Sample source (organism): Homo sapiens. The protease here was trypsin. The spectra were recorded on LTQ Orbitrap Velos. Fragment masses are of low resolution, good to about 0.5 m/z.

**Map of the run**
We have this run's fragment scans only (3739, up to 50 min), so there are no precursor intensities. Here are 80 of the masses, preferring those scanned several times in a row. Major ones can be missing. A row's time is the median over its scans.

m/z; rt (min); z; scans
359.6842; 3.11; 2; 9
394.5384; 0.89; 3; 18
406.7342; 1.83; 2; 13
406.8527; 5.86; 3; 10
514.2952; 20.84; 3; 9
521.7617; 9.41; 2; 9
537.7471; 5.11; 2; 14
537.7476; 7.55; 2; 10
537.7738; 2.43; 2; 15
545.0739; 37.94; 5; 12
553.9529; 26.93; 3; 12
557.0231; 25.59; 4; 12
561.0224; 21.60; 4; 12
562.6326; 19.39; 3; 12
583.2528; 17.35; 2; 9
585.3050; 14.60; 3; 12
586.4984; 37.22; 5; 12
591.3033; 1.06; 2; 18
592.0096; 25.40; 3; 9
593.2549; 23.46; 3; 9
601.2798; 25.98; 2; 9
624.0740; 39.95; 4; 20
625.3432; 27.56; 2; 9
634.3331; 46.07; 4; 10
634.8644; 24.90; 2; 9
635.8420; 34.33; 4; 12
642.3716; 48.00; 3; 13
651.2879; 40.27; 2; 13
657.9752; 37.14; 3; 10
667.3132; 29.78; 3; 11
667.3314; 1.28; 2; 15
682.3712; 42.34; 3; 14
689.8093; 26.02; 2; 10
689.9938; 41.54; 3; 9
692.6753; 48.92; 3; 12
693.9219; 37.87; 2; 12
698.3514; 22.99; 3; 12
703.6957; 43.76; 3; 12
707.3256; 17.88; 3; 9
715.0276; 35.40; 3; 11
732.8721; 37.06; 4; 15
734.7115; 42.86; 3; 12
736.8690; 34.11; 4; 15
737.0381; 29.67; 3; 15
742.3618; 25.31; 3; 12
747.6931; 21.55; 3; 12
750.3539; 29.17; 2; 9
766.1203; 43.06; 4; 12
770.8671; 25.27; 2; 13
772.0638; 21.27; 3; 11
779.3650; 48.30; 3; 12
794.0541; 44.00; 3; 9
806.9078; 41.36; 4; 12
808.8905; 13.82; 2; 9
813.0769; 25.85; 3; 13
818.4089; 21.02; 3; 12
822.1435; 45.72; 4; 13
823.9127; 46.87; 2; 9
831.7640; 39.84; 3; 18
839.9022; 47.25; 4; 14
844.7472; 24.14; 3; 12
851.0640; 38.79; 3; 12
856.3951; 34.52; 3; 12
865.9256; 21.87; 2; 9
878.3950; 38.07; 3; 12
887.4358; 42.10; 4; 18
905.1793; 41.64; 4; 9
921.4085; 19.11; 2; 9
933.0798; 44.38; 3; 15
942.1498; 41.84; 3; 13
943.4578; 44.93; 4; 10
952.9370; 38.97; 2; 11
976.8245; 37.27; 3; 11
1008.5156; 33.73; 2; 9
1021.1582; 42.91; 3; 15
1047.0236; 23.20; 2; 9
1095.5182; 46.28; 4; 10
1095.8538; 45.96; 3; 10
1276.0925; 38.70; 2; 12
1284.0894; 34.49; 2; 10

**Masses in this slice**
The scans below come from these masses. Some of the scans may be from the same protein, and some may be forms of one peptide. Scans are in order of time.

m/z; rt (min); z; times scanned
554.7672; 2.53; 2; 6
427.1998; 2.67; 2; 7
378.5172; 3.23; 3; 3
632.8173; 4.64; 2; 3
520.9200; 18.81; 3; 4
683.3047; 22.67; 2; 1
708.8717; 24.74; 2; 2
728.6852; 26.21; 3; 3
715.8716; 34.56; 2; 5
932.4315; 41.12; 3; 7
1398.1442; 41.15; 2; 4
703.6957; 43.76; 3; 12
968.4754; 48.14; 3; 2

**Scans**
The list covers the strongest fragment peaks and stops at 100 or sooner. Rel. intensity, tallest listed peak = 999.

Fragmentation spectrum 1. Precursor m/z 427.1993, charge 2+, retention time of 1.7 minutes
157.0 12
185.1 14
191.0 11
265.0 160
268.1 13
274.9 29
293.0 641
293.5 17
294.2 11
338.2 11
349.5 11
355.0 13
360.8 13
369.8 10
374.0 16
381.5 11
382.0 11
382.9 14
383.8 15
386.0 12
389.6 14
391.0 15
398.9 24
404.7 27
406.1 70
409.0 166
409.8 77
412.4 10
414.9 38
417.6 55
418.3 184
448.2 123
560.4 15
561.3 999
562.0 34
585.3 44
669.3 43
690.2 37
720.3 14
Annotation: 448.2 is y4, 561.3 is y5, 690.2 is y6, 293.0 is b2, 406.1 is b3, 274.9 is b2-18, 265.0 is a2, 418.3 is precursor-18^2
Best match: YEIKEGD
Conf.: near certain, 99%
Competing matches: none close

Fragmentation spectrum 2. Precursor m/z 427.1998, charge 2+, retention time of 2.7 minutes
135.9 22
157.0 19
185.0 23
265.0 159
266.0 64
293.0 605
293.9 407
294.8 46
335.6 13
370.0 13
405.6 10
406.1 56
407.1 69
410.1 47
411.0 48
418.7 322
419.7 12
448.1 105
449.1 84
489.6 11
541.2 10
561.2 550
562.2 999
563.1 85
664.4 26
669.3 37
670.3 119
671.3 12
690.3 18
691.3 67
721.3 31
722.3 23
The same precursor as scan 1. Shared peaks include that scan's b2, b3, y4 and y5.
Annotation: 448.1 is y4, 561.2 is y5, 293.0 is b2, 406.1 is b3, 265.0 is a2
Best match: YEIKEGD
Conf.: very likely, 85%
Competing matches: something unlisted, long shot, 15%

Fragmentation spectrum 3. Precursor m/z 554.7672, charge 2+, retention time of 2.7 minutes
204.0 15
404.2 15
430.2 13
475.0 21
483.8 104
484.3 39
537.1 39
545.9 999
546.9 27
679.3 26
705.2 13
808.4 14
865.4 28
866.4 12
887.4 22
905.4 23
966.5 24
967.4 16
Annotation: 204.0 is y2, 404.2 is y4, 679.3 is y7, 808.4 is y8, 865.4 is y9, 966.5 is y10, 483.8 is y10^2, 430.2 is b5, 705.2 is b8, 905.4 is b10, 887.4 is b10-18, 545.9 is precursor-18^2, 866.4 is y9 M+1, 967.4 is y10 M+1
Best match: AATGECTATVGK
Conf.: near certain, 99%
Competing matches: none close

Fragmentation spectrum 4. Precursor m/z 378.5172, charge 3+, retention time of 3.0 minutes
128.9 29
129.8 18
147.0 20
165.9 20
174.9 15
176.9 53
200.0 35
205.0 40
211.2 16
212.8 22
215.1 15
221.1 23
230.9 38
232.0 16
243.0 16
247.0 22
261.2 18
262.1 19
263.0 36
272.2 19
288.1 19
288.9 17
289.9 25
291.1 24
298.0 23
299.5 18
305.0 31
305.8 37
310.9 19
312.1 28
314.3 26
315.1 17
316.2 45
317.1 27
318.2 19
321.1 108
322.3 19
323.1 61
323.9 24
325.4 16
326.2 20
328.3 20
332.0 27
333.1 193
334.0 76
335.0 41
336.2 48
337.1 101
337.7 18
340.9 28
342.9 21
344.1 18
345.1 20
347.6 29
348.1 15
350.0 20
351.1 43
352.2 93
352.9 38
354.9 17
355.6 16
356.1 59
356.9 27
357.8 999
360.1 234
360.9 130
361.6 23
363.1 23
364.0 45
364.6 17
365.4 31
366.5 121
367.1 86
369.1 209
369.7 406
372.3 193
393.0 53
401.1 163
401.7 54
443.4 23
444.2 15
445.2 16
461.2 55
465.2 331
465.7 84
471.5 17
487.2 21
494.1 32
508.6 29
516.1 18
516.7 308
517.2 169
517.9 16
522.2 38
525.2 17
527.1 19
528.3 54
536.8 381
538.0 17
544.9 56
Annotation: 147.0 is y1, 461.2 is y4, 465.2 is y8^2, 516.7 is y9^2, 205.0 is b2, 487.2 is b5, 337.1 is b6^2, 333.1 is y3 or b3, 401.1 is y7^2 or b7^2
Best match: TCKPGWQGEK
Conf.: near certain, 98%
Competing matches: none close

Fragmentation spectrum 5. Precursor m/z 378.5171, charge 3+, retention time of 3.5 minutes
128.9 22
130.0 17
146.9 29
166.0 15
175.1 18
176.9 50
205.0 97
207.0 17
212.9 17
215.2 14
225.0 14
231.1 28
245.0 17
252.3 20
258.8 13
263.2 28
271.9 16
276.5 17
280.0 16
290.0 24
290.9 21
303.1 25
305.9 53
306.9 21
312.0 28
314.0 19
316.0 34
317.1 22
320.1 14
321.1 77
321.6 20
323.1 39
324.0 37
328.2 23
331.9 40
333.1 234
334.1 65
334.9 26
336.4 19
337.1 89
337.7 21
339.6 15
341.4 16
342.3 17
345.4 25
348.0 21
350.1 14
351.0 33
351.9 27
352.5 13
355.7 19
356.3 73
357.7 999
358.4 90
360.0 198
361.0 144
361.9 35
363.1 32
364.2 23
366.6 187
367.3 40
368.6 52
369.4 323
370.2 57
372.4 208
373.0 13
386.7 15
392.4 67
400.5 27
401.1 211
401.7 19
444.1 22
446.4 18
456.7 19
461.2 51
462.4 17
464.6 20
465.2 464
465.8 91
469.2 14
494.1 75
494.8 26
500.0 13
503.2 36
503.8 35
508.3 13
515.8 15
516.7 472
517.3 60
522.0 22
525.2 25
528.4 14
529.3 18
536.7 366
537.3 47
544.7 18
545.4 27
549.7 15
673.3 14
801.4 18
Same precursor as scan 4 and at about the same time. Recurring here: scan 4's b2, b6^2, y1, y4, y8^2 and y9^2.
Annotation: 146.9 is y1, 461.2 is y4, 465.2 is y8^2, 516.7 is y9^2, 205.0 is b2, 337.1 is b6^2, 333.1 is y3 or b3, 401.1 is y7^2 or b7^2, 372.4 is precursor-18^3, 462.4 is y4 M+1
Best match: TCKPGWQGEK
Conf.: near certain, 99%
Competing matches: none close

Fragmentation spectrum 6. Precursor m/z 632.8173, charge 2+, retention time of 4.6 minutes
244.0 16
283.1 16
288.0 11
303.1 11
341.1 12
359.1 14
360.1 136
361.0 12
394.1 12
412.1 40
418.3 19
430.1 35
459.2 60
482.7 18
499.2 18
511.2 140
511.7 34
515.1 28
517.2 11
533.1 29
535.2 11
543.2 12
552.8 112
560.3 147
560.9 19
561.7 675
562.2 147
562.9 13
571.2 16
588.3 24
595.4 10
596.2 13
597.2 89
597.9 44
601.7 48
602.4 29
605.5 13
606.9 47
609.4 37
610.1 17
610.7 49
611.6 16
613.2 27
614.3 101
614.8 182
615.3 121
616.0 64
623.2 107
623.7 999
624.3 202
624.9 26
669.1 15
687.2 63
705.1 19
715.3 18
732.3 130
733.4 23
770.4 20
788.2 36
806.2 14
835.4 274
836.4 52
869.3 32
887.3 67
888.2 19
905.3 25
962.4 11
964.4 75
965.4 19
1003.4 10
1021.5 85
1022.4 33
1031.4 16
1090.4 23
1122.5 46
Relative to scan 3, the neutral mass is about 156.10 Da heavier. The peaks in common include scan 3's b5 and b10. Moved by the same mass: scan 3's y2 to 360.1 (y3 here), y4 to 560.3 (y5 here), y7 to 835.4 (y8 here), y8 to 964.4 (y9 here), y9 to 1021.5 (y10 here).
Annotation: 360.1 is y3, 459.2 is y4, 560.3 is y5, 732.3 is y7, 835.4 is y8, 964.4 is y9, 1021.5 is y10, 511.2 is y10^2, 1122.5 is y11, 561.7 is y11^2, 597.2 is y12^2, 430.1 is b5, 533.1 is b6, 905.3 is b10, 1090.4 is b12, 614.3 is y6-17, 552.8 is y11-18^2, 412.1 is b5-18, 515.1 is b6-18, 687.2 is b8-18, 788.2 is b9-18, 887.3 is b10-18, 623.7 is precursor-18^2, 361.0 is y3 M+1, 733.4 is y7 M+1, 836.4 is y8 M+1, 888.2 is b10-18 M+1, 965.4 is y9 M+1, 1022.4 is y10 M+1
Best match: AATGECTATVGKR
Conf.: near certain, 99%
Competing matches: none close

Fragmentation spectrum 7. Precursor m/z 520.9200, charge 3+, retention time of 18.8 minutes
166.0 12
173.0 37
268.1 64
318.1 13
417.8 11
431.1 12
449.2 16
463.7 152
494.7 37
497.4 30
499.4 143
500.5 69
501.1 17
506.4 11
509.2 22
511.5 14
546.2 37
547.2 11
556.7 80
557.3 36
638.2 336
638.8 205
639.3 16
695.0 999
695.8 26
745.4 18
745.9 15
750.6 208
Annotation: 557.3 is y4, 499.4 is y7^2, 556.7 is y8^2, 638.2 is y9^2, 695.0 is y10^2, 463.7 is y10^3, 497.4 is y11^3, 173.0 is b2, 268.1 is b3-18, 546.2 is b5-18, 547.2 is b5-18 M+1
Best match: ATLYDYYNPERR
Conf.: near certain, 99%
Competing matches: none close

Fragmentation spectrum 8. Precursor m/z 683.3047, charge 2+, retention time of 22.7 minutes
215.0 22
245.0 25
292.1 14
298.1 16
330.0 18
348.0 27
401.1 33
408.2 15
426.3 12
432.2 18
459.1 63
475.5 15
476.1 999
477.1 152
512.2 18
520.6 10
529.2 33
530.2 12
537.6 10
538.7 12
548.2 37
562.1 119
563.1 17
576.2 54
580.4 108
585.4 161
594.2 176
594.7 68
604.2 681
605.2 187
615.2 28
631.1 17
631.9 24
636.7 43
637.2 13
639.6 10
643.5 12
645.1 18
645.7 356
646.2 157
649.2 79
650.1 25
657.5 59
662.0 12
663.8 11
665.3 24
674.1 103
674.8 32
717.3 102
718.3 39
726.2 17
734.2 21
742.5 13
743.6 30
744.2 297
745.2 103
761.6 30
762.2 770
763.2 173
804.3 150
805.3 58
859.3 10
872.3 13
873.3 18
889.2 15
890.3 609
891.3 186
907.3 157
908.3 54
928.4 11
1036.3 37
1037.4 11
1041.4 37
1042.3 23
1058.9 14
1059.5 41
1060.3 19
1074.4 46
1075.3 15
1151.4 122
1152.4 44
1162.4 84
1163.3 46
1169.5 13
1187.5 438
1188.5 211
Annotation: 476.1 is y5, 604.2 is y6, 717.3 is y7, 804.3 is y8, 907.3 is y9, 1036.3 is y10, 1151.4 is y11, 576.2 is y11^2, 215.0 is b2, 459.1 is b4, 562.1 is b5, 649.2 is b6, 762.2 is b7, 890.3 is b8, 1074.4 is b10, 1187.5 is b11, 594.2 is b11^2, 645.7 is b12^2, 744.2 is b7-18, 585.4 is b11-18^2, 734.2 is a7, 674.1 is precursor-18^2, 477.1 is y5 M+1, 563.1 is b5 M+1, 605.2 is y6 M+1, 650.1 is b6 M+1, 718.3 is y7 M+1, 745.2 is b7-18 M+1, 763.2 is b7 M+1, 805.3 is y8 M+1, 891.3 is b8 M+1, 908.3 is y9 M+1, 1037.4 is y10 M+1, 1075.3 is b10 M+1, 1152.4 is y11 M+1, 1188.5 is b11 M+1
Best match: DVDECSLKPSICG
Conf.: near certain, 99%
Competing matches: none close

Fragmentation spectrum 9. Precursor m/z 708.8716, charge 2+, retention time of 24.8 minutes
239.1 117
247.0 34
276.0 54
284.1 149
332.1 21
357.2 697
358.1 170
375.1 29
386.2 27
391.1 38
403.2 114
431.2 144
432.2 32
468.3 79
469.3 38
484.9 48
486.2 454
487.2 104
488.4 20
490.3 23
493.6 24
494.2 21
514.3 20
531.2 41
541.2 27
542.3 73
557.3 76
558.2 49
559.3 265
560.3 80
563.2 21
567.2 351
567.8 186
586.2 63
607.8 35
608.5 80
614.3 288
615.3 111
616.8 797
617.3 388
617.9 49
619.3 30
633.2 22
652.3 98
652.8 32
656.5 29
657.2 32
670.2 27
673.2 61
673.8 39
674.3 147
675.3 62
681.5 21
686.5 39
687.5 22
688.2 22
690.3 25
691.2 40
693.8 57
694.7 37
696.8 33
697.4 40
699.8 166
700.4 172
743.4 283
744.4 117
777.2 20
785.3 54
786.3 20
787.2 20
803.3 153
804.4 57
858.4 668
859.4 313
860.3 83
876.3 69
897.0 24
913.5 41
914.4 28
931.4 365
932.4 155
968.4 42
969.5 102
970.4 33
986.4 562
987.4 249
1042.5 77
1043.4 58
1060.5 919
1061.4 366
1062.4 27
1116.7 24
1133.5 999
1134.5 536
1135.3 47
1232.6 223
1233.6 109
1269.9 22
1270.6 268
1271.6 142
Annotation: 357.2 is y3, 486.2 is y4, 557.3 is y5, 614.3 is y6, 743.4 is y7, 858.4 is y8, 986.4 is y9, 1133.5 is y10, 567.2 is y10^2, 1232.6 is y11, 616.8 is y11^2, 652.3 is y12^2, 284.1 is b3, 431.2 is b4, 559.3 is b5, 674.3 is b6, 803.3 is b7, 931.4 is b9, 1060.5 is b10, 1270.6 is b12, 468.3 is y4-18, 968.4 is y9-18, 541.2 is b5-18, 542.3 is b5-17, 657.2 is b6-17, 785.3 is b7-18, 913.5 is b9-18, 1042.5 is b10-18, 403.2 is a4, 531.2 is a5, 699.8 is precursor-18^2, 358.1 is y3 M+1, 432.2 is b4 M+1, 487.2 is y4 M+1, 560.3 is b5 M+1, 615.3 is y6 M+1, 675.3 is b6 M+1, 744.4 is y7 M+1, 804.4 is b7 M+1, 859.4 is y8 M+1, 932.4 is b9 M+1, 987.4 is y9 M+1, 1061.4 is b10 M+1, 1134.5 is y10 M+1, 1233.6 is y11 M+1, 1271.6 is b12 M+1
Best match: LAVFQDEGAEPLK
Conf.: near certain, 99%
Competing matches: none close

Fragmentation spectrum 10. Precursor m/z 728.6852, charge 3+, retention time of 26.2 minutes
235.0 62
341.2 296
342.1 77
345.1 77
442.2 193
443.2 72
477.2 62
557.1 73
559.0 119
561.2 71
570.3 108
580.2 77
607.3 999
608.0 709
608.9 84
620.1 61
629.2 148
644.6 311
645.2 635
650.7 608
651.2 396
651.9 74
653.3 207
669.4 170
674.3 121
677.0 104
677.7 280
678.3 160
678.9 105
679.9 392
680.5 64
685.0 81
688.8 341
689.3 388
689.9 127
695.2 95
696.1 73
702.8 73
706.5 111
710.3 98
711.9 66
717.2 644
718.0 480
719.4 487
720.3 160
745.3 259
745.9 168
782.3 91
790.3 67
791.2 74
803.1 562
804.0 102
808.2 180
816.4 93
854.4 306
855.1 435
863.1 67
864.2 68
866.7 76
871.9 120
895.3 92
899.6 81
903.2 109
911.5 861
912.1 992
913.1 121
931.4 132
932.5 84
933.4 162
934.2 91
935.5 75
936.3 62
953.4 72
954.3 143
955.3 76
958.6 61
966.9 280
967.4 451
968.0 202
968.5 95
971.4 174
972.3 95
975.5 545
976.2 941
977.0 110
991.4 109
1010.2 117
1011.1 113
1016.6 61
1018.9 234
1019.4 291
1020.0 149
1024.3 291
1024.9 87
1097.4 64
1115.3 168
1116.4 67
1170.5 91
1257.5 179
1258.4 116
Annotation: 442.2 is y4, 570.3 is y5, 669.4 is y6, 816.4 is y7, 931.4 is y8, 559.0 is y10^2, 607.3 is y11^2, 689.3 is y12^2, 745.3 is y13^2, 803.1 is y14^2, 854.4 is y15^2, 911.5 is y16^2, 975.5 is y17^2, 650.7 is y17^3, 1018.9 is y18^2, 235.0 is b2, 477.2 is b4, 580.2 is b5, 695.2 is b6, 971.4 is b8, 685.0 is b12^2, 871.9 is b15^2, 678.3 is b6-17, 790.3 is b7-18, 791.2 is b7-17, 953.4 is b8-18, 954.3 is b8-17, 679.9 is y18^3 or y12-18^2, 808.2 is b7 or b14^2, 443.2 is y4 M+1, 932.5 is y8 M+1, 955.3 is b8-17 M+1, 972.3 is b8 M+1
Best match: FSQNCDIYPGKDFVQPPTK
Conf.: near certain, 99%
Competing matches: none close

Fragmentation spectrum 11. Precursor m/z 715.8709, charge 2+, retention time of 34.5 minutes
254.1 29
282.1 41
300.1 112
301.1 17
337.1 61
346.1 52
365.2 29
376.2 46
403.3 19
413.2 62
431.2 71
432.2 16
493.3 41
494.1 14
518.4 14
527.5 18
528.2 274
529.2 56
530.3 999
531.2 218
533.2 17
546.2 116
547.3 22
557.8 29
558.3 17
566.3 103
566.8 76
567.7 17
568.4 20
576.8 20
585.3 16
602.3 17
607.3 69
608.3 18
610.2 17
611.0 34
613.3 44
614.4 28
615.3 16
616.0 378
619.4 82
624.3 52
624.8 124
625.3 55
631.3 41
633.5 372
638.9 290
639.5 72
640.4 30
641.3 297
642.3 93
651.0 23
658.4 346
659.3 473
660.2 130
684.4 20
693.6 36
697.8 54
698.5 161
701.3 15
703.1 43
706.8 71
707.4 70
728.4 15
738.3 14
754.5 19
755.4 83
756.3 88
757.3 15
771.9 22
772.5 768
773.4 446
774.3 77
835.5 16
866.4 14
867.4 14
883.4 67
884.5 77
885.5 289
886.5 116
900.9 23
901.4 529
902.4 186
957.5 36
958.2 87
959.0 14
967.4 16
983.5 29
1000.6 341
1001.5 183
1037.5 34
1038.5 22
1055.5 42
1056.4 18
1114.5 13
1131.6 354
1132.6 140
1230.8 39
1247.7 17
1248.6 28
Annotation: 376.2 is y3, 530.3 is y5, 658.4 is y6, 772.5 is y7, 885.5 is y8, 1000.6 is y9, 1131.6 is y10, 566.3 is y10^2, 1230.8 is y11, 616.0 is y11^2, 300.1 is b3, 431.2 is b4, 546.2 is b5, 659.3 is b6, 901.4 is b8, 1055.5 is b10, 633.5 is b12^2, 983.5 is y9-17, 282.1 is b3-18, 413.2 is b4-18, 528.2 is b5-18, 641.3 is b6-18, 756.3 is b7-17, 883.4 is b8-18, 884.5 is b8-17, 1037.5 is b10-18, 1248.6 is b12-17, 631.3 is a6, 755.4 is b7-18 or y7-17, 706.8 is precursor-18^2, 432.2 is b4 M+1, 531.2 is y5 M+1, 547.3 is b5 M+1, 642.3 is b6-18 M+1, 660.2 is b6 M+1, 757.3 is b7-17 M+1, 886.5 is y8 M+1, 902.4 is b8 M+1, 1001.5 is y9 M+1, 1056.4 is b10 M+1, 1132.6 is y10 M+1
Best match: EAVMDINKPGPLF
Conf.: near certain, 99%
Competing matches: none close

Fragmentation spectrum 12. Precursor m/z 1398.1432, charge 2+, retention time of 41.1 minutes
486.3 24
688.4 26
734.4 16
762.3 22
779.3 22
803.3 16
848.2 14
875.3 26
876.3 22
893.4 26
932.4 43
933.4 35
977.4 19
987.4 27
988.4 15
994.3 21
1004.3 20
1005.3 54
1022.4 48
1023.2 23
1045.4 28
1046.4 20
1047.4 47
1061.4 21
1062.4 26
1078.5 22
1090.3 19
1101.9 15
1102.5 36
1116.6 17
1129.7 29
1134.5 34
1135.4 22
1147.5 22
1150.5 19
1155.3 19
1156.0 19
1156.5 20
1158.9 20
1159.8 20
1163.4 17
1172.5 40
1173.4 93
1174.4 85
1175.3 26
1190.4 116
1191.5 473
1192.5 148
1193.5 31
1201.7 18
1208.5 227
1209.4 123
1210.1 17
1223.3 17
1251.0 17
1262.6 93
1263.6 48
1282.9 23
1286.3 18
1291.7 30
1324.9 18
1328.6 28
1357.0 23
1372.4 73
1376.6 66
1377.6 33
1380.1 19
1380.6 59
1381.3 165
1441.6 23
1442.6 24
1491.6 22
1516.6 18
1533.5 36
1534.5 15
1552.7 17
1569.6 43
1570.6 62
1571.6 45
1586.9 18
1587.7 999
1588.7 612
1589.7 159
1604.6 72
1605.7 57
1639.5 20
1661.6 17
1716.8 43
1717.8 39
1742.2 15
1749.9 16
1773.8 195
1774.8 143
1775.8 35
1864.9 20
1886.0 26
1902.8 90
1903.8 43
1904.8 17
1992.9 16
Annotation: 486.3 is y4, 688.4 is y6, 932.4 is y8, 1047.4 is y9, 1134.5 is y10, 1262.6 is y12, 1376.6 is y13, 1587.7 is y15, 1716.8 is y16, 1773.8 is y17, 1902.8 is y18, 779.3 is b6, 893.4 is b7, 1022.4 is b8, 1208.5 is b10, 1533.5 is b13, 1604.6 is b14, 1570.6 is y15-17, 762.3 is b6-17, 875.3 is b7-18, 1004.3 is b8-18, 1005.3 is b8-17, 1061.4 is b9-18, 1062.4 is b9-17, 1190.4 is b10-18, 994.3 is a8, 1191.5 is y11 or b10-17, 1023.2 is b8 M+1, 1135.4 is y10 M+1, 1209.4 is b10 M+1, 1263.6 is y12 M+1, 1377.6 is y13 M+1, 1534.5 is b13 M+1, 1571.6 is y15-17 M+1, 1588.7 is y15 M+1, 1605.7 is b14 M+1, 1717.8 is y16 M+1, 1774.8 is y17 M+1, 1903.8 is y18 M+1
Best match: LTYTNWNEGEPNNAGSDEDCVLLLK
Conf.: near certain, 99%
Competing matches: none close

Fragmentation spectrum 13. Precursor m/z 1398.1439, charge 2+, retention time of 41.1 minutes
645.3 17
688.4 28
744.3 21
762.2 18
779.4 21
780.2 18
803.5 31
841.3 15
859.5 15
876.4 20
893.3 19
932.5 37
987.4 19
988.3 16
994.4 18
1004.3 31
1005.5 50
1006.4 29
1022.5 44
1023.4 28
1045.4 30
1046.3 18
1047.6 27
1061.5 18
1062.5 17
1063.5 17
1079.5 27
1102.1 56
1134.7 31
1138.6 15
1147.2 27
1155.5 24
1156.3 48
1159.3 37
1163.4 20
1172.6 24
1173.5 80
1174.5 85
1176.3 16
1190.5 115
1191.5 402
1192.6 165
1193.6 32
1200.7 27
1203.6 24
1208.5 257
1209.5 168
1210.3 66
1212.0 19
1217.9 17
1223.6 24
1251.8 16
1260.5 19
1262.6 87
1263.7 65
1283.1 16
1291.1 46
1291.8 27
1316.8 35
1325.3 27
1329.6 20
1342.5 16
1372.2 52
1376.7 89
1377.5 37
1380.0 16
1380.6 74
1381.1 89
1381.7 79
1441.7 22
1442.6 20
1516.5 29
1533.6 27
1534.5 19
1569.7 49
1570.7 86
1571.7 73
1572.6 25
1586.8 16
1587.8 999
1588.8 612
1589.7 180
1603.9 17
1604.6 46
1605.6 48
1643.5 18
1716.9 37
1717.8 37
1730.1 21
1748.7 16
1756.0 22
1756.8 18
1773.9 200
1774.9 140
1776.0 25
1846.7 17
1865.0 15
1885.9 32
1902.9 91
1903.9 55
Same precursor as scan 12 and at about the same time. Recurring here: scan 12's y9, y10, y12, y13, y15, y16, y17 and y18.
Annotation: 688.4 is y6, 803.5 is y7, 932.5 is y8, 1047.6 is y9, 1134.7 is y10, 1262.6 is y12, 1376.7 is y13, 1587.8 is y15, 1716.9 is y16, 1773.9 is y17, 1902.9 is y18, 1102.1 is y20^2, 1291.1 is y23^2, 779.4 is b6, 1022.5 is b8, 1079.5 is b9, 1208.5 is b10, 1533.6 is b13, 1604.6 is b14, 1748.7 is b16, 1173.5 is y11-18, 1569.7 is y15-18, 1570.7 is y15-17, 1885.9 is y18-17, 876.4 is b7-17, 1005.5 is b8-17, 1190.5 is b10-18, 1191.5 is y11 or b10-17, 1006.4 is b8-17 M+1, 1023.4 is b8 M+1, 1209.5 is b10 M+1, 1263.7 is y12 M+1, 1377.5 is y13 M+1, 1534.5 is b13 M+1, 1571.7 is y15-17 M+1, 1588.8 is y15 M+1, 1605.6 is b14 M+1, 1717.8 is y16 M+1, 1774.9 is y17 M+1, 1903.9 is y18 M+1
Best match: LTYTNWNEGEPNNAGSDEDCVLLLK
Conf.: near certain, 99%
Competing matches: none close

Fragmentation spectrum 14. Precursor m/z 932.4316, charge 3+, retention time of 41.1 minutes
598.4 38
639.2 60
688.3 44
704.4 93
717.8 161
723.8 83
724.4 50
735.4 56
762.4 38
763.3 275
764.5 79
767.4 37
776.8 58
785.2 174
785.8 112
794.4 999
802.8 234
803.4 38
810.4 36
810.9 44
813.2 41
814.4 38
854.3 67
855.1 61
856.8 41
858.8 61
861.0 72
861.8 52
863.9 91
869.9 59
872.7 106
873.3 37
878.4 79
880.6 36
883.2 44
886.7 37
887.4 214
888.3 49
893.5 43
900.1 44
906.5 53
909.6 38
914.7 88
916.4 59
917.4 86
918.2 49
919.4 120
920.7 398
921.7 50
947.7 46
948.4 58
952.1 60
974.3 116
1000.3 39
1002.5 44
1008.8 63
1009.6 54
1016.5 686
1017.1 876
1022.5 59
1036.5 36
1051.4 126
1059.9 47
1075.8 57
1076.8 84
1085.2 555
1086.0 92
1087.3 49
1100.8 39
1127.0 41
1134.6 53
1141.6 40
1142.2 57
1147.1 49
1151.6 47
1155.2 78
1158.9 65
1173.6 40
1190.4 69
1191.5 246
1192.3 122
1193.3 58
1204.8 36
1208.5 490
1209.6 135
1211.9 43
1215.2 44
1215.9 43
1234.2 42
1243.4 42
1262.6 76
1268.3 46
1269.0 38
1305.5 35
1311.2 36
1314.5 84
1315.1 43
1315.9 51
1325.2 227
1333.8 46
Same neutral mass as scan 13, in a different charge state and at about the same time. Recurring here: that scan's b8, b10, y10 and y12.
Annotation: 1134.6 is y10, 1262.6 is y12, 794.4 is y15^2, 887.4 is y17^2, 893.5 is b7, 1022.5 is b8, 1208.5 is b10, 802.8 is b14^2, 1325.2 is b24^2, 1051.4 is a9, 1191.5 is y11 or b10-17
Best match: LTYTNWNEGEPNNAGSDEDCVLLLK
Conf.: near certain, 99%
Competing matches: none close

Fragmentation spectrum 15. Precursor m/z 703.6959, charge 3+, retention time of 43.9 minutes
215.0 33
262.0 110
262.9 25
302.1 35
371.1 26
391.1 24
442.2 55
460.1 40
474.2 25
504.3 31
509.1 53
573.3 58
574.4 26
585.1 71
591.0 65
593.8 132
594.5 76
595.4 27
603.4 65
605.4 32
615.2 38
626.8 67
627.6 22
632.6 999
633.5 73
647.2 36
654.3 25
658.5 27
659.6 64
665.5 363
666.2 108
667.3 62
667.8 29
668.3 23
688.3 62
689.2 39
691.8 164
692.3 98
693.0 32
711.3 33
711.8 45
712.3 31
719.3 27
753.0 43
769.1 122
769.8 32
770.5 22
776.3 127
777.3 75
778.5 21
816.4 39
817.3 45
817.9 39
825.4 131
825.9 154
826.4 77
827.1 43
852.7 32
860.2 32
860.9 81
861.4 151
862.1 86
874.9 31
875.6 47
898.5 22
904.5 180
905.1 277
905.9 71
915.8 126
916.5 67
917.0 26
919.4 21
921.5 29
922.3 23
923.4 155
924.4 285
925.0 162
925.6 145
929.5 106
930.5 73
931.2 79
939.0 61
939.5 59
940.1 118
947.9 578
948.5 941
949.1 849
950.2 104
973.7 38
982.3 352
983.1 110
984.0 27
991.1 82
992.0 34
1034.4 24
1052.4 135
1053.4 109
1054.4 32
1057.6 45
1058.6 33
Annotation: nothing assigned
Best match: no reliable match

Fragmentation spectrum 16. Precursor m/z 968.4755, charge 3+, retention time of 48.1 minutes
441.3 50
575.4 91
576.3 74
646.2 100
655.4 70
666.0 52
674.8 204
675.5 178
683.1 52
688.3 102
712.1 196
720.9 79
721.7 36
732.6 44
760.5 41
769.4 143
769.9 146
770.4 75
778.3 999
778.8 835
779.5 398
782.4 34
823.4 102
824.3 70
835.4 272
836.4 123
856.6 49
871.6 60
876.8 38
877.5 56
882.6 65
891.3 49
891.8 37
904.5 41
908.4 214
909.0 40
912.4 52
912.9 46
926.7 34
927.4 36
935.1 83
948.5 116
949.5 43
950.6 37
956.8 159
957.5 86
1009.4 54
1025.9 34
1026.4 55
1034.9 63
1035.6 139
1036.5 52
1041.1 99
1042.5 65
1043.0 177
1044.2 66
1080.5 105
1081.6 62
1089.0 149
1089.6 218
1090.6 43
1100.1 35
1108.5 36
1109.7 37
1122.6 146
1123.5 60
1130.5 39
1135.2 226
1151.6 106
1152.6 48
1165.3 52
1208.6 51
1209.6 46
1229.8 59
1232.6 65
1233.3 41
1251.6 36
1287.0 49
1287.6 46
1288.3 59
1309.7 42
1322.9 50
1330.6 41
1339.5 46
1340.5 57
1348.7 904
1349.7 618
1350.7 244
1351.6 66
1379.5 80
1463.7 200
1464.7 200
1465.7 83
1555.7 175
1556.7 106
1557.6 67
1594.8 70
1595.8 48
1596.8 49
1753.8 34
Annotation: 575.4 is y5, 688.3 is y6, 835.4 is y7, 948.5 is y8, 1035.6 is y9, 1122.6 is y10, 1251.6 is y11, 1348.7 is y12, 674.8 is y12^2, 1463.7 is y13, 1594.8 is y14, 876.8 is y16^2, 912.4 is y17^2, 1041.1 is y19^2, 441.3 is b4, 823.4 is b8, 1009.4 is b9, 1080.5 is b10, 1151.6 is b11, 1208.6 is b12, 1309.7 is b13, 655.4 is b13^2, 720.9 is b14^2, 1555.7 is b15, 778.3 is b15^2, 935.1 is b18^2, 1108.5 is b21^2, 1379.5 is b26^2, 1089.6 is y20-18^2, 646.2 is b13-18^2, 712.1 is b14-18^2, 769.4 is b15-18^2, 824.3 is b8 M+1, 836.4 is y7 M+1, 949.5 is y8 M+1, 1036.5 is y9 M+1, 1081.6 is b10 M+1, 1123.5 is y10 M+1, 1152.6 is b11 M+1, 1209.6 is b12 M+1, 1349.7 is y12 M+1, 1464.7 is y13 M+1, 1556.7 is b15 M+1, 1595.8 is y14 M+1
Best match: PQSKPLGDWAAGTMDPESSIFIEDAIK
Conf.: near certain, 99%
Competing matches: none close

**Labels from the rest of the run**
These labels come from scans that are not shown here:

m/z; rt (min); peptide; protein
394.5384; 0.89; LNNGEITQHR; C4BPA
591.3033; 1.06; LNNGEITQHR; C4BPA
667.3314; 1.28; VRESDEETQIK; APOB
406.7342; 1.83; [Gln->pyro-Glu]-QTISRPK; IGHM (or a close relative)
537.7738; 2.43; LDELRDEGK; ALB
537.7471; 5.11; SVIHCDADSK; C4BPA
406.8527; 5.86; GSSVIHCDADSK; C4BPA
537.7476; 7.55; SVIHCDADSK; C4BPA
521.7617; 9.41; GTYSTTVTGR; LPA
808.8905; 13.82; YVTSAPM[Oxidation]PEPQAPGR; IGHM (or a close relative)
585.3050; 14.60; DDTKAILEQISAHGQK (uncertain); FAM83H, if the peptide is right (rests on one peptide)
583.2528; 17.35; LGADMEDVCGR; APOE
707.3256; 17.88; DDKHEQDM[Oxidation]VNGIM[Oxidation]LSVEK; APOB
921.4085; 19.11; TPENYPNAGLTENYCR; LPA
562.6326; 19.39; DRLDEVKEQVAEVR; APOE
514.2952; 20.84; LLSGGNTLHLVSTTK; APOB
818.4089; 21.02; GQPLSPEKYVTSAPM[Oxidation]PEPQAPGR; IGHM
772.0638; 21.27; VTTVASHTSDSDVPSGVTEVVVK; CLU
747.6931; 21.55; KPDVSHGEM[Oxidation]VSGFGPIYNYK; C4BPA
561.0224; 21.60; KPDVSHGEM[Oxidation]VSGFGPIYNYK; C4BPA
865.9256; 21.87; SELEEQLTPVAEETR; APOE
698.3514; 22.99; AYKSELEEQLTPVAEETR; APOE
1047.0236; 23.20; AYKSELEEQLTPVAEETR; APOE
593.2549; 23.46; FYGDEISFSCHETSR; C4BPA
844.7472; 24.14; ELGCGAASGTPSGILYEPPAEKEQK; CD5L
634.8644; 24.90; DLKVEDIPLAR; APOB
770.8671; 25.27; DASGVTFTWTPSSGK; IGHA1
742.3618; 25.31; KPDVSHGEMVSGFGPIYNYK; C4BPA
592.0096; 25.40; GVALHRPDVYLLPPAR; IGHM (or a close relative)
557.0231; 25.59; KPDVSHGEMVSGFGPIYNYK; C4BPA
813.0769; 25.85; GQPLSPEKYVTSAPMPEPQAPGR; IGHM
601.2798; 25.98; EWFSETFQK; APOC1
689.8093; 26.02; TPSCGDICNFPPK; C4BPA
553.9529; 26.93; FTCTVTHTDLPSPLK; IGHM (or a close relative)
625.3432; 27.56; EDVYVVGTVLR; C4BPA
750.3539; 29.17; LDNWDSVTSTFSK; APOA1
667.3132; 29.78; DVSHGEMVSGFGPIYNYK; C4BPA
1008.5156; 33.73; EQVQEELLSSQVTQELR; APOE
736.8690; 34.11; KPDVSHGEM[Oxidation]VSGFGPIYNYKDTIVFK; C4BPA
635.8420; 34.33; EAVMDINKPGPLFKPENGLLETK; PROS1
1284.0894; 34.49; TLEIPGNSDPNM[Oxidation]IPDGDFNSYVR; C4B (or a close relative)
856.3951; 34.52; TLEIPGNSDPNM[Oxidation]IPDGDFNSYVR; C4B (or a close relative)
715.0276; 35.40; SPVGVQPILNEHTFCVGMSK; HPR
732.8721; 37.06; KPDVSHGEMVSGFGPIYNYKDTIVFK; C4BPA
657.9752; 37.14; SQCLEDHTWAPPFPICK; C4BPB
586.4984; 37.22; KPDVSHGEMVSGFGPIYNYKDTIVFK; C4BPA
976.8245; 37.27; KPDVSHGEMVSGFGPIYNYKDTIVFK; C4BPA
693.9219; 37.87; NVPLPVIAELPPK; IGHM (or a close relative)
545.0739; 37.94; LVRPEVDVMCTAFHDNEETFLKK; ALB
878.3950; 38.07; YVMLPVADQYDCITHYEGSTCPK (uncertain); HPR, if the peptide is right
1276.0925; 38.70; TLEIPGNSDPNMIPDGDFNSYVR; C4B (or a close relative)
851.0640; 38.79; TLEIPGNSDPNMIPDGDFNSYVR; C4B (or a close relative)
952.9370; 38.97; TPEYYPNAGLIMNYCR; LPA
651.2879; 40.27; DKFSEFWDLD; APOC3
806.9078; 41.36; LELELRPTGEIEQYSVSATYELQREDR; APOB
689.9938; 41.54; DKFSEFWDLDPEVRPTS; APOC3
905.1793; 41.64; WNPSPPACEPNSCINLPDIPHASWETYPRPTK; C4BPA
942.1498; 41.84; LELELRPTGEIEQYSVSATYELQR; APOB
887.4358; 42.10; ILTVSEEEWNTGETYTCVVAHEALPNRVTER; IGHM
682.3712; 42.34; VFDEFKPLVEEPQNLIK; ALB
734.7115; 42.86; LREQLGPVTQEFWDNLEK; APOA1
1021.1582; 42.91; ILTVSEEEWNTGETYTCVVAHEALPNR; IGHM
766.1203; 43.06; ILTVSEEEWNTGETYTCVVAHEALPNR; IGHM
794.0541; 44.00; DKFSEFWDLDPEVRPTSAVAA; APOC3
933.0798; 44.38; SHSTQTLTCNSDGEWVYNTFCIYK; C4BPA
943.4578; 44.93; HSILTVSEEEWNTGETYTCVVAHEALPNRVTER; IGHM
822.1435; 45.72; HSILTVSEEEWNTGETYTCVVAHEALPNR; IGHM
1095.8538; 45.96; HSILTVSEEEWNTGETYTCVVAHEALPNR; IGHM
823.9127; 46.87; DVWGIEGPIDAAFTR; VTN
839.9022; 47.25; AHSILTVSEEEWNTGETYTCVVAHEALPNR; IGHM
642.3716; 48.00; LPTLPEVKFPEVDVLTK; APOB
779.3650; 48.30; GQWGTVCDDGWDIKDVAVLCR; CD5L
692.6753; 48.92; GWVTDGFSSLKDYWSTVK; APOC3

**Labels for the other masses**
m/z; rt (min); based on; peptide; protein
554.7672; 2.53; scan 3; AATGECTATVGK; KNG1
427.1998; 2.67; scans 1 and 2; YEIKEGD; KNG1
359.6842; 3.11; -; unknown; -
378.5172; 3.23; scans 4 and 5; TCKPGWQGEK; PROS1
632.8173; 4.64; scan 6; AATGECTATVGKR; KNG1
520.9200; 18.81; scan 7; ATLYDYYNPERR; C4B (or a close relative)
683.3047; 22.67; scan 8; DVDECSLKPSICG; PROS1
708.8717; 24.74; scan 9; LAVFQDEGAEPLK; C4B (or a close relative)
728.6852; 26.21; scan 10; FSQNCDIYPGKDFVQPPTK; KNG1
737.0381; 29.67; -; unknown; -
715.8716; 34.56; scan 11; EAVMDINKPGPLF; PROS1
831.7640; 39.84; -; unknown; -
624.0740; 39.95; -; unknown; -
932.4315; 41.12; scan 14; LTYTNWNEGEPNNAGSDEDCVLLLK; MBL2
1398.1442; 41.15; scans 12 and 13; LTYTNWNEGEPNNAGSDEDCVLLLK; MBL2
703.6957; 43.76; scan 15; unknown; -
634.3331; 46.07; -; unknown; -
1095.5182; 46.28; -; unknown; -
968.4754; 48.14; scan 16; PQSKPLGDWAAGTMDPESSIFIEDAIK; APOL1

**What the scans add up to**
- Scans 1, 2, 3, 6 and 10: 4 peptides of Kininogen-1 (KNG1, P01042). These scans cover residues 76-82, 102-114 and 244-262 of its 644 residues.
- Scans 4, 5, 8 and 11: 3 peptides of Vitamin K-dependent protein S (PROS1, P07225). These scans cover residues 144-153, 201-213 and 402-414 of its 676 residues.
- Scans 7 and 9: 2 peptides of Complement C4-B (C4B, P0C0L5). These scans cover residues 1153-1165 and 1554-1565 of its 1744 residues. Each could also come from a close relative.